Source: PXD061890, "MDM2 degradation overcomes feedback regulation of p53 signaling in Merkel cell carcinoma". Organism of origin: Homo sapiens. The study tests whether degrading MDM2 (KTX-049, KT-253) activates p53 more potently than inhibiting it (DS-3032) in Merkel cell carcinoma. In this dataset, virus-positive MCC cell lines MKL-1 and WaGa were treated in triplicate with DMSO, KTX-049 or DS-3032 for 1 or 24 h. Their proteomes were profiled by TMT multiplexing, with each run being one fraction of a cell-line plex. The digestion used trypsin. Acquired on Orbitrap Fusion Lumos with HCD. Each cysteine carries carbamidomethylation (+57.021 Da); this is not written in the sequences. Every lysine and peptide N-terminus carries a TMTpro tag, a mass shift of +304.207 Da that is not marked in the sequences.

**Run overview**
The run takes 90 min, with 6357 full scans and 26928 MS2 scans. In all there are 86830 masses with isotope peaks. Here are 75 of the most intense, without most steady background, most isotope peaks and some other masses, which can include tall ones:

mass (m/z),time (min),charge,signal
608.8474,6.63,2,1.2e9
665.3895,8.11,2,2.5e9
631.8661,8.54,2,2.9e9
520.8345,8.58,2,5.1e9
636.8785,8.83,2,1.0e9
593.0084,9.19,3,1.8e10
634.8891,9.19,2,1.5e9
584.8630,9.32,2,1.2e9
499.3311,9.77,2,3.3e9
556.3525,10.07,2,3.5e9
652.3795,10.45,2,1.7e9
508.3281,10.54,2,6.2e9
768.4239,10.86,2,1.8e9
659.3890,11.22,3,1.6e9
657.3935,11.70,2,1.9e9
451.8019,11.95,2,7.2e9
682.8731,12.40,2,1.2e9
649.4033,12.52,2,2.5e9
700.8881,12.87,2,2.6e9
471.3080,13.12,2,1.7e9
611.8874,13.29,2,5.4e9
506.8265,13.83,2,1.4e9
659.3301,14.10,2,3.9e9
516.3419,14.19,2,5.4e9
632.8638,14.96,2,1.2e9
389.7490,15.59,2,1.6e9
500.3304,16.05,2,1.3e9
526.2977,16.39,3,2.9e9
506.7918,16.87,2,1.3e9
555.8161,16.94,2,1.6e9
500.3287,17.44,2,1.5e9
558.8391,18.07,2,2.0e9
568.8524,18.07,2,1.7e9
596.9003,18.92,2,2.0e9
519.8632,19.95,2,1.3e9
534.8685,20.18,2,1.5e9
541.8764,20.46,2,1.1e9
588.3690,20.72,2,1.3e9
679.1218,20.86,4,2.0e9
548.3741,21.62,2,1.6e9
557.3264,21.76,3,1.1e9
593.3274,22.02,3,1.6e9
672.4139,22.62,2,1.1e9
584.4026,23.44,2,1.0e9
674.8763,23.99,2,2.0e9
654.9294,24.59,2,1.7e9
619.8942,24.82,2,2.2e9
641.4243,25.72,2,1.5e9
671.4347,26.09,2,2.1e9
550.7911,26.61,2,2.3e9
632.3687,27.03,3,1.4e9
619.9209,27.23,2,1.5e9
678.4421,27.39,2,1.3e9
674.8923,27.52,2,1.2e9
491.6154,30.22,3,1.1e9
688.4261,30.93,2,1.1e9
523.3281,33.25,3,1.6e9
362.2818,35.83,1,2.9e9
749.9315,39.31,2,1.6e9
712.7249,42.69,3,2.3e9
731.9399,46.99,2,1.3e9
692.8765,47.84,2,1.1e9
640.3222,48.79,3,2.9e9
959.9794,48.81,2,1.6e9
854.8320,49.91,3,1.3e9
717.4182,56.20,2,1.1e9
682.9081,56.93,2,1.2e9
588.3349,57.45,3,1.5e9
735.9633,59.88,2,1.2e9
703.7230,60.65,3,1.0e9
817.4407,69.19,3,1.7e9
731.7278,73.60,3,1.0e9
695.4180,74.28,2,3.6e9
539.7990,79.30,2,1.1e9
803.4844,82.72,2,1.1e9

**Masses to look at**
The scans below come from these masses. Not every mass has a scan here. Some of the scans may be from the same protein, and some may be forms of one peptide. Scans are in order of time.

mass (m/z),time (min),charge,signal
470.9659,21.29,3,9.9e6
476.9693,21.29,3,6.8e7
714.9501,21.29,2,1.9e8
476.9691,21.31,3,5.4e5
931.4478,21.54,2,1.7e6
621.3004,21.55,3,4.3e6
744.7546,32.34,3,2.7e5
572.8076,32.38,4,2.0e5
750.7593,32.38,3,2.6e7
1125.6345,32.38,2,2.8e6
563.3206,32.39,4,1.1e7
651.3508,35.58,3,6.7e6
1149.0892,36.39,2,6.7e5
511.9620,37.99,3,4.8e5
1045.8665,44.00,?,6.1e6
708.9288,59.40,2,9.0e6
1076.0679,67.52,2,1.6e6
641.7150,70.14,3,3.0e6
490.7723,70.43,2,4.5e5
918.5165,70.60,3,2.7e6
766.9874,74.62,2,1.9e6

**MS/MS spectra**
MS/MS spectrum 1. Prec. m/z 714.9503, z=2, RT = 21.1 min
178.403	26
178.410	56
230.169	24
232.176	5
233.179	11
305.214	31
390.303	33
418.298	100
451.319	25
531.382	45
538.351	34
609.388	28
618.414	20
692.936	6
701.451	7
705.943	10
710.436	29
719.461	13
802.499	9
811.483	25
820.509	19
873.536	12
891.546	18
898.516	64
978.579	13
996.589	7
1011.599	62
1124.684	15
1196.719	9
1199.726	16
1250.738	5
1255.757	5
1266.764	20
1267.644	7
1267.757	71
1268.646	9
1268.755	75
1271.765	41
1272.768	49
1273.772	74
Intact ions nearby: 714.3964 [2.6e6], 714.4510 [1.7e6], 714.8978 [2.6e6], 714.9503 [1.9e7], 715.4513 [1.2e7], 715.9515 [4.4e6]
Best candidate: IISTTASK [very high]
From: Vesicle-associated membrane protein-associated protein B/C (VAPB, O95292)
Fragment annotation:
- y(1), 451.319
- y(2), 538.351
- y(3), 609.388
- y(4), 710.436
- y(5), 811.483
- y(6), 898.516
- y(7), 1011.599
- b(1), 418.298
- b(2), 531.382
- b(3), 618.414
- b(4), 719.461
- b(5), 820.509
- b(6), 891.546
- b(7), 978.579
- b(4)-18, 701.451
- b(5)-18, 802.499
- b(6)-18, 873.536
- a(1), 390.303
- p-18(2+), 705.943
- intact tag, 305.214

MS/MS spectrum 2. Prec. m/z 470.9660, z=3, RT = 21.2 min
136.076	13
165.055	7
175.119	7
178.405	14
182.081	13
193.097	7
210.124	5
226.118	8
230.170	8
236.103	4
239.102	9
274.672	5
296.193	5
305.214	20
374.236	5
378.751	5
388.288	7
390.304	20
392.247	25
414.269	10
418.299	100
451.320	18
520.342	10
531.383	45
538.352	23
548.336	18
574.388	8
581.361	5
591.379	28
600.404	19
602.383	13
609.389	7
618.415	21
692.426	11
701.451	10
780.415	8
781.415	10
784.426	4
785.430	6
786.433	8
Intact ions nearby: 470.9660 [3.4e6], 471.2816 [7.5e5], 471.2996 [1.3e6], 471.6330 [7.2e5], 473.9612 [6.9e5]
Relative to scan 1, the neutral mass is about 18.01 Da lighter. The peaks in common include scan 1's b(1), b(2), b(3), y(1), y(2) and y(3). Shifted by that mass: scan 1's y(4) to 692.426.
Best candidate: IISTT[Dehydrated]ASK [moderate]; or IIST[Dehydrated]TASK [very low]
From: Vesicle-associated membrane protein-associated protein B/C (VAPB, O95292)
Fragment annotation (top candidate):
- y(1), 451.320
- y(2), 538.352
- y(3), 609.389
- y(4), 692.426
- b(1), 418.299
- b(2), 531.383
- b(3), 618.415
- y(2)-18, 520.342
- y(3)-18, 591.379
- y(3)-18(2+), 296.193
- b(3)-18, 600.404
- b(4)-18, 701.451
- a(1), 390.304
- intact tag, 305.214

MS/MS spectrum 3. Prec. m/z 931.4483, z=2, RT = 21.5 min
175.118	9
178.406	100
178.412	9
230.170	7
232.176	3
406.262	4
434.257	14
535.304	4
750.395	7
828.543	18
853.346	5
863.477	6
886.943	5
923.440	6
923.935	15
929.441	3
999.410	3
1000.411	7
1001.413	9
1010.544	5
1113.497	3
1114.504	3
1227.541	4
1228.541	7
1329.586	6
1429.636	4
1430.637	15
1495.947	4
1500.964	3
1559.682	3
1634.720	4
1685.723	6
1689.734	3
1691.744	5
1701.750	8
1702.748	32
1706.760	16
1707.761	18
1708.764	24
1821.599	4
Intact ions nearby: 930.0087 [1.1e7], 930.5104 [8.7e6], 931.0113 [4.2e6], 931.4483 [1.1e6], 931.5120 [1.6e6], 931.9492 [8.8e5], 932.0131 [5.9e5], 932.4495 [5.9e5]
Best candidate: ETTNIFSNCGCVR [high]
From: Ataxin-10 (ATXN10, Q9UBB4)
Fragment annotation:
- y(1), 175.118
- y(8), 999.410
- b(1), 434.257
- b(2), 535.304
- b(4), 750.395
- b(5), 863.477
- b(6), 1010.544
- a(1), 406.262

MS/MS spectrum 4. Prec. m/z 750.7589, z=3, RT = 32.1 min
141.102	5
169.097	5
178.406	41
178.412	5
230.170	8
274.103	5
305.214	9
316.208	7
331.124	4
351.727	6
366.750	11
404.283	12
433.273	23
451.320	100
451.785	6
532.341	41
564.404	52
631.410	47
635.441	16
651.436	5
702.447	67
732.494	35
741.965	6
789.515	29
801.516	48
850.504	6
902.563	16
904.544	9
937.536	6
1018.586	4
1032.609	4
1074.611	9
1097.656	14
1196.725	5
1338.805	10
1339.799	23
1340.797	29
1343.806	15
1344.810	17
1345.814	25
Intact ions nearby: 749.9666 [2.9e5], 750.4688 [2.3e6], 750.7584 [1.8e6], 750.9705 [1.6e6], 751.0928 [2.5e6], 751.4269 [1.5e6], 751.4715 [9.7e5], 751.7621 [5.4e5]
Best candidate: QVVAVTGDGTNDGPALK [very high]
From: Plasma membrane calcium-transporting ATPase 4 (ATP2B4, P23634) (or a close relative)
Fragment annotation:
- y(1), 451.320
- y(2), 564.404
- y(3), 635.441
- y(4), 732.494
- y(4)(2+), 366.750
- y(5), 789.515
- y(6), 904.544
- y(7), 1018.586
- b(1), 433.273
- b(2), 532.341
- b(3), 631.410
- b(4), 702.447
- b(5), 801.516
- b(6), 902.563
- b(8), 1074.611
- internal PA-28, 141.102
- internal PA, 169.097
- internal TGD, 274.103
- internal TND, 331.124
- intact tag, 305.214

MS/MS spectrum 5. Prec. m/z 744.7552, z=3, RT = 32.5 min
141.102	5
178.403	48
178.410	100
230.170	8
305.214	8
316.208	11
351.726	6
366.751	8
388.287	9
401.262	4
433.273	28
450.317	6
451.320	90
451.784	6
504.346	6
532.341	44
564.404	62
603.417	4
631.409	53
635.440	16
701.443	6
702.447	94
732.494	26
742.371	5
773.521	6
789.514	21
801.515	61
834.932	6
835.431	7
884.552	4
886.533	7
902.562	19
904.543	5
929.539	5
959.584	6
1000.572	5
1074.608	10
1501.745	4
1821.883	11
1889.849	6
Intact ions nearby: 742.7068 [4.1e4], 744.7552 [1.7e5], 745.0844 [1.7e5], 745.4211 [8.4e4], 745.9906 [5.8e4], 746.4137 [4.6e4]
Best candidate: QVVAVTGDGT[Dehydrated]NDGPALK [low]; or QVVAVTGDGTND[Dehydrated]GPALK [low]
From: Plasma membrane calcium-transporting ATPase 4 (ATP2B4, P23634) (or a close relative)
Fragment annotation (top candidate):
- y(1), 451.320
- y(2), 564.404
- y(3), 635.440
- y(4), 732.494
- y(4)(2+), 366.751
- y(5), 789.514
- y(6), 904.543
- b(1), 433.273
- b(2), 532.341
- b(3), 631.409
- b(4), 702.447
- b(5), 801.515
- b(6), 902.562
- b(7), 959.584
- b(8), 1074.608
- y(6)-18, 886.533
- y(7)-18, 1000.572
- b(6)-18, 884.552
- a(2), 504.346
- a(3), 603.417
- a(5), 773.521
- intact tag, 305.214

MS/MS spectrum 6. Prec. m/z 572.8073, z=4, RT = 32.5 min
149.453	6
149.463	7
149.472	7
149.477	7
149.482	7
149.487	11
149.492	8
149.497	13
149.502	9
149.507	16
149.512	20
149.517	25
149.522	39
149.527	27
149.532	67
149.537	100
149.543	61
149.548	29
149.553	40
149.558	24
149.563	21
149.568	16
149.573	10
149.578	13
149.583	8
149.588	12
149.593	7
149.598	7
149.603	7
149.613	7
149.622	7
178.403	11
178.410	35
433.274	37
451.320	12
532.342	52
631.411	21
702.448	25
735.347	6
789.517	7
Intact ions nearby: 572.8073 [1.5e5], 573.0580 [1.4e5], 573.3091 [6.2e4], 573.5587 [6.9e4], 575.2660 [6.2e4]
Best candidate: QVVAVTGDGTNDGPALK and a calcium ion in place of two protons (+37.947 Da), position not fixed by the fragments [low]
From: Plasma membrane calcium-transporting ATPase 4 (ATP2B4, P23634) (or a close relative), if the peptide is right
Fragment annotation:
- y(1), 451.320
- y(5), 789.517
- b(1), 433.274
- b(2), 532.342
- b(3), 631.411
- b(4), 702.448
- y(12)-18(2+), 735.347

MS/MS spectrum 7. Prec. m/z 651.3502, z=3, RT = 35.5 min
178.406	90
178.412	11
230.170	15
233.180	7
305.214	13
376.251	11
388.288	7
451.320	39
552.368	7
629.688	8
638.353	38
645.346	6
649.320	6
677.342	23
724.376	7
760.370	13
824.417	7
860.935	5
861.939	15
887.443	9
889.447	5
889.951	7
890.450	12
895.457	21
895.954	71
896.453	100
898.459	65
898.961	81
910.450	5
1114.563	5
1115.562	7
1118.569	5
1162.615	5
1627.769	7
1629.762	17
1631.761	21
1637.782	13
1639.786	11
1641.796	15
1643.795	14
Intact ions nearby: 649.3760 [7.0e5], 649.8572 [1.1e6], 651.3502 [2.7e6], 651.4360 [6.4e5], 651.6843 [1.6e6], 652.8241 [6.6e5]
Best candidate: unassigned

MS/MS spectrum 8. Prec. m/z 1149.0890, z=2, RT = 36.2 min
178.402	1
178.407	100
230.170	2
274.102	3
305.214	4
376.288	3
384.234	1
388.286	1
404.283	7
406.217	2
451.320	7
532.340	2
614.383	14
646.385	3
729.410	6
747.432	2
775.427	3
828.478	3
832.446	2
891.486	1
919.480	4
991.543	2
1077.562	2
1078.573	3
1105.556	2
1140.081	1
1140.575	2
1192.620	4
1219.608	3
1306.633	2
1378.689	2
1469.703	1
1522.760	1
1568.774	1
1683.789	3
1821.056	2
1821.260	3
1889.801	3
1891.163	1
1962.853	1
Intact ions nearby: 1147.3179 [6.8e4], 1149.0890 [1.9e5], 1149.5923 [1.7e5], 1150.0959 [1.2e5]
Best candidate: VQNEGSWNSYVDYK [very high]
From: Sorting nexin-11 (SNX11, Q9Y5W9)
Fragment annotation:
- y(1), 451.320
- y(2), 614.383
- y(3), 729.410
- y(4), 828.478
- y(5), 991.543
- y(6), 1078.573
- y(7), 1192.620
- y(8), 1378.689
- y(10), 1522.760
- b(1), 404.283
- b(2), 532.340
- b(3), 646.385
- b(4), 775.427
- b(5), 832.446
- b(6), 919.480
- b(7), 1105.556
- b(8), 1219.608
- b(9), 1306.633
- b(10), 1469.703
- b(11), 1568.774
- b(12), 1683.789
- a(1), 376.288
- a(4), 747.432
- a(6), 891.486
- a(7), 1077.562
- p-18(2+), 1140.081
- p-17(2+), 1140.575
- internal EGS, 274.102
- intact tag, 305.214

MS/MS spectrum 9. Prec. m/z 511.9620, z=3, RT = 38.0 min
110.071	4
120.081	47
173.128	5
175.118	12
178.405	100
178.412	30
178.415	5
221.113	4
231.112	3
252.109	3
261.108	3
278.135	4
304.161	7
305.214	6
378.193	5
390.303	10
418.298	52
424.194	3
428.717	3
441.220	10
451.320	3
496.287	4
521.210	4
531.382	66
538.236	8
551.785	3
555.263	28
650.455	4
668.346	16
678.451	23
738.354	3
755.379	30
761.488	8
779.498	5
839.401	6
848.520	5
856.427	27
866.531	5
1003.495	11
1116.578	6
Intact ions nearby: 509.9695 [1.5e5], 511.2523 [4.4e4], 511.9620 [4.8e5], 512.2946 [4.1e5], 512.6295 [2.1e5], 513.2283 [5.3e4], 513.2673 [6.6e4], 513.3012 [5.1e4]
Best candidate: ILFTSLNHER [very high]
From: Ataxin-10 (ATXN10, Q9UBB4)
Fragment annotation:
- y(1), 175.118
- y(2), 304.161
- y(3), 441.220
- y(3)(2+), 221.113
- y(4), 555.263
- y(4)(2+), 278.135
- y(5), 668.346
- y(6), 755.379
- y(6)(2+), 378.193
- y(7), 856.427
- y(7)(2+), 428.717
- y(8), 1003.495
- y(9), 1116.578
- b(1), 418.298
- b(2), 531.382
- b(3), 678.451
- b(4), 779.498
- b(5), 866.531
- y(3)-17, 424.194
- y(4)-17, 538.236
- y(6)-17, 738.354
- y(7)-17, 839.401
- b(4)-18, 761.488
- b(5)-18, 848.520
- a(1), 390.303
- a(3), 650.455
- internal NH, 252.109
- imm(H), 110.071
- imm(F), 120.081
- intact tag, 305.214

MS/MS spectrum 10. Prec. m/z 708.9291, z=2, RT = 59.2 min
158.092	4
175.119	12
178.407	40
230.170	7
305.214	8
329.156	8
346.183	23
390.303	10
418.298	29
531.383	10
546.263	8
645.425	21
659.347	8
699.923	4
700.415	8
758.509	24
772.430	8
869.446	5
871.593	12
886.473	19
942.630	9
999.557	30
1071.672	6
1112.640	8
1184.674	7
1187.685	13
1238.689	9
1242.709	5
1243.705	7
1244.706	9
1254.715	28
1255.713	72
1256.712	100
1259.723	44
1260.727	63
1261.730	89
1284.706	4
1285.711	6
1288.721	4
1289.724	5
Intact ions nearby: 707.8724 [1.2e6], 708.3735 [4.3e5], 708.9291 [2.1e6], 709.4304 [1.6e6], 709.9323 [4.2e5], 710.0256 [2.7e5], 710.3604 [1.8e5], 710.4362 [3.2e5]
Best candidate: LINLLAENGR [very high]
From: ATP synthase peripheral stalk subunit OSCP, mitochondrial (ATP5PO, P48047)
Fragment annotation:
- y(1), 175.119
- y(3), 346.183
- y(5), 546.263
- y(6), 659.347
- y(7), 772.430
- y(8), 886.473
- y(9), 999.557
- b(1), 418.298
- b(2), 531.383
- b(3), 645.425
- b(4), 758.509
- b(5), 871.593
- b(6), 942.630
- b(7), 1071.672
- y(1)-17, 158.092
- y(3)-17, 329.156
- y(8)-17, 869.446
- a(1), 390.303
- p-18(2+), 699.923
- p-17(2+), 700.415
- intact tag, 305.214

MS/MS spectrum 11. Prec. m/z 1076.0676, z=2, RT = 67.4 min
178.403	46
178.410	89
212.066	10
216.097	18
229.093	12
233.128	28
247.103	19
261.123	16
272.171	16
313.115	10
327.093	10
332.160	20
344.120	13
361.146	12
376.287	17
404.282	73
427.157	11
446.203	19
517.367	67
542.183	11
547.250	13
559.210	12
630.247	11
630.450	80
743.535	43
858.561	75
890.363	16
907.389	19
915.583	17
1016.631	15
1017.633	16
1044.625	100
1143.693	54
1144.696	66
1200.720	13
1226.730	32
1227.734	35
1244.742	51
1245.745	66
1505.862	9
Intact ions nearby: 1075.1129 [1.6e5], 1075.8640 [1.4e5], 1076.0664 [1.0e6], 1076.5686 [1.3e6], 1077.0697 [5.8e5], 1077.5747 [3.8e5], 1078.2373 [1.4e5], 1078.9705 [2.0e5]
Best candidate: VLLLDGEVTPYANTNNN [very high]
From: Plasma membrane calcium-transporting ATPase 4 (ATP2B4, P23634)
Fragment annotation:
- y(2), 247.103
- y(3), 361.146
- y(8), 907.389
- b(1), 404.282
- b(2), 517.367
- b(3), 630.450
- b(4), 743.535
- b(5), 858.561
- b(6), 915.583
- b(7), 1044.625
- b(8), 1143.693
- b(9), 1244.742
- y(2)-18, 229.093
- y(3)-17, 344.120
- y(5)-17, 559.210
- y(6)-17, 630.247
- y(8)-17, 890.363
- b(9)-18, 1226.730
- a(1), 376.287
- a(7), 1016.631
- internal NT, 216.097
- internal PY-28, 233.128
- internal PY, 261.123
- internal PYA, 332.160
- internal PYAN, 446.203
- internal PYANT, 547.250
- a(7) iso1, 1017.633
- b(8) iso1, 1144.696
- b(9)-18 iso1, 1227.734
- b(9) iso1, 1245.745

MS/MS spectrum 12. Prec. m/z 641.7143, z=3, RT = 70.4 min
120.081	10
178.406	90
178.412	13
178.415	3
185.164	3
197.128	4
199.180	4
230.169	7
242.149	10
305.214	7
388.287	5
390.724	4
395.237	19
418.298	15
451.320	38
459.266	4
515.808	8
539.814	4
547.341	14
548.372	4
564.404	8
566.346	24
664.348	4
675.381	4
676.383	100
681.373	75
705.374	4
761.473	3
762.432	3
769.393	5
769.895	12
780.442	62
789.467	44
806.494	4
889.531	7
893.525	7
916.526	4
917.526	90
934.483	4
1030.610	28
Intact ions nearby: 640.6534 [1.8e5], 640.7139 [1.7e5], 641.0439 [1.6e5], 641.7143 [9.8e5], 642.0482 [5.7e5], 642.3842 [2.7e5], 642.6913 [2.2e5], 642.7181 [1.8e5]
Best candidate: none found

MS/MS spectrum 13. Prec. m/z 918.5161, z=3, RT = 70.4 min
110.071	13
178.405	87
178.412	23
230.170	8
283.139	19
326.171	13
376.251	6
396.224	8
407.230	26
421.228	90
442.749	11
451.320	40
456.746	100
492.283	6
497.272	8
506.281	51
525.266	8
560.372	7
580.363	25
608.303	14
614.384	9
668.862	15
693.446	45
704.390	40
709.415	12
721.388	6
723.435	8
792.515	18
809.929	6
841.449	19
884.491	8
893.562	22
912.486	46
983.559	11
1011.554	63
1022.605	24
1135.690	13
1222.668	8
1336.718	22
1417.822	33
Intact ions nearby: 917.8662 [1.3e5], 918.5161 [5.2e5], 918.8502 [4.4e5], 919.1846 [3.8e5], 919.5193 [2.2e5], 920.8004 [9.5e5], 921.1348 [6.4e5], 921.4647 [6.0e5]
Best candidate: AVGGDHAVPLDPGQLETVLEK [very high]
From: Sorting nexin-11 (SNX11, Q9Y5W9)
Fragment annotation:
- y(1), 451.320
- y(2), 580.363
- y(3), 693.446
- y(4), 792.515
- y(5), 893.562
- y(6), 1022.605
- y(7), 1135.690
- y(10), 1417.822
- y(10)(2+), 709.415
- b(1), 376.251
- b(5), 704.390
- b(6), 841.449
- b(6)(2+), 421.228
- b(7), 912.486
- b(7)(2+), 456.746
- b(8), 1011.554
- b(8)(2+), 506.281
- b(11), 1336.718
- b(11)(2+), 668.862
- b(14)(2+), 809.929
- b(8)-18(2+), 497.272
- a(7), 884.491
- a(8), 983.559
- internal PGQ, 283.139
- internal PLD, 326.171
- internal PGQL, 396.224
- internal PGQLE, 525.266
- internal PLDPGQ, 608.303
- imm(H), 110.071

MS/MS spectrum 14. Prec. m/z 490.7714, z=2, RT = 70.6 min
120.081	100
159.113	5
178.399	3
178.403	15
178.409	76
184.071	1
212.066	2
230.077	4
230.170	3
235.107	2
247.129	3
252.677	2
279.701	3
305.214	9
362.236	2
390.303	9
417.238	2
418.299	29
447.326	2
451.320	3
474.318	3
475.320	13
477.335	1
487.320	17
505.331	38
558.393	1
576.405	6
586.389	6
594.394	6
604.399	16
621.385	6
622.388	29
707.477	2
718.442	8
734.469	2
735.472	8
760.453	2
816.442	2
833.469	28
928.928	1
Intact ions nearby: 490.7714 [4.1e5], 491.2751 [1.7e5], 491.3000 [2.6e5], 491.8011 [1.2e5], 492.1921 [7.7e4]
Best candidate: none found

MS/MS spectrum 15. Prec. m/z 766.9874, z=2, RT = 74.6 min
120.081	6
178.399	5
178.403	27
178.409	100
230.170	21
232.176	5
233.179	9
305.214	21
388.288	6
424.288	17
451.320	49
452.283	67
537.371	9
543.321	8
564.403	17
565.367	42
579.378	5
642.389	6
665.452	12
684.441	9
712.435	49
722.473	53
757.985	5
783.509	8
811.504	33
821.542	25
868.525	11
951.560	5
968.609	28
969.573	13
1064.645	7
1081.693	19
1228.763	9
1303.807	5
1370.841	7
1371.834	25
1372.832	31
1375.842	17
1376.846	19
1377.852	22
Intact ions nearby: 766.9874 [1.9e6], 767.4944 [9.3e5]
Best candidate: FIFVGTLK [very high]
From: OTU domain-containing protein 7B (OTUD7B, Q6GQQ9)
Fragment annotation:
- y(1), 451.320
- y(2), 564.403
- y(3), 665.452
- y(4), 722.473
- y(5), 821.542
- y(6), 968.609
- y(7), 1081.693
- b(1), 452.283
- b(2), 565.367
- b(3), 712.435
- b(4), 811.504
- b(5), 868.525
- b(6), 969.573
- b(6)-18, 951.560
- b(7)-18, 1064.645
- a(1), 424.288
- a(2), 537.371
- a(3), 684.441
- a(4), 783.509
- p-18(2+), 757.985
- imm(F), 120.081
- intact tag, 305.214

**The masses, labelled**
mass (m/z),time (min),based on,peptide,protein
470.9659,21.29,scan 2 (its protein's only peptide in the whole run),IISTT[Dehydrated]ASK (site uncertain),VAPB (rests on one peptide)
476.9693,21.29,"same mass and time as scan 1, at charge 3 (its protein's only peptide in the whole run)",IISTTASK,VAPB (rests on one peptide)
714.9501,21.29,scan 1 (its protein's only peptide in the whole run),IISTTASK,VAPB (rests on one peptide)
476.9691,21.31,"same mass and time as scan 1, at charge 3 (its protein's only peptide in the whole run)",IISTTASK,VAPB (rests on one peptide)
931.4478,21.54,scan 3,ETTNIFSNCGCVR,ATXN10
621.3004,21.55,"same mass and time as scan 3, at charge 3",ETTNIFSNCGCVR,ATXN10
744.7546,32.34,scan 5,QVVAVTGDGT[Dehydrated]NDGPALK (site uncertain),ATP2B4 (or a close relative)
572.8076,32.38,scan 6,QVVAVTGDGTNDGPALK with a calcium ion in place of two protons (+37.947 Da); the site is not settled (only a guess),"ATP2B4 (or a close relative), if the peptide is right"
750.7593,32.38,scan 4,QVVAVTGDGTNDGPALK,ATP2B4 (or a close relative)
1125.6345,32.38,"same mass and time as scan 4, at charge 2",QVVAVTGDGTNDGPALK,ATP2B4 (or a close relative)
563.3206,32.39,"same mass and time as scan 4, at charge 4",QVVAVTGDGTNDGPALK,ATP2B4 (or a close relative)
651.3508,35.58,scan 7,not assigned,-
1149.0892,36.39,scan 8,VQNEGSWNSYVDYK,SNX11
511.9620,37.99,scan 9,ILFTSLNHER,ATXN10
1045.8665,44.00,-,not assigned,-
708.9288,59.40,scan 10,LINLLAENGR,ATP5PO
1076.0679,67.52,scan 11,VLLLDGEVTPYANTNNN,ATP2B4
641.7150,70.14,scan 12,not assigned,-
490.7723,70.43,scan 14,not assigned,-
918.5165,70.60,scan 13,AVGGDHAVPLDPGQLETVLEK,SNX11
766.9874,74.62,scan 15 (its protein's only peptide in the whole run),FIFVGTLK,OTUD7B (rests on one peptide)

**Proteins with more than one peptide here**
- Scans 3 and 9: 2 peptides of Ataxin-10 (ATXN10, Q9UBB4). These scans cover residues 180-189 and 346-358 of its 475 residues.
- Scans 4, 5 and 11: 2 peptides of Plasma membrane calcium-transporting ATPase 4 (ATP2B4, P23634). These scans cover residues 778-794 and 1202-1218 of its 1241 residues. 1 of the peptides could also come from a close relative. Scan 6 may belong here too.
- Scans 8 and 13: 2 peptides of Sorting nexin-11 (SNX11, Q9Y5W9). These scans cover residues 26-39 and 250-270 of its 270 residues.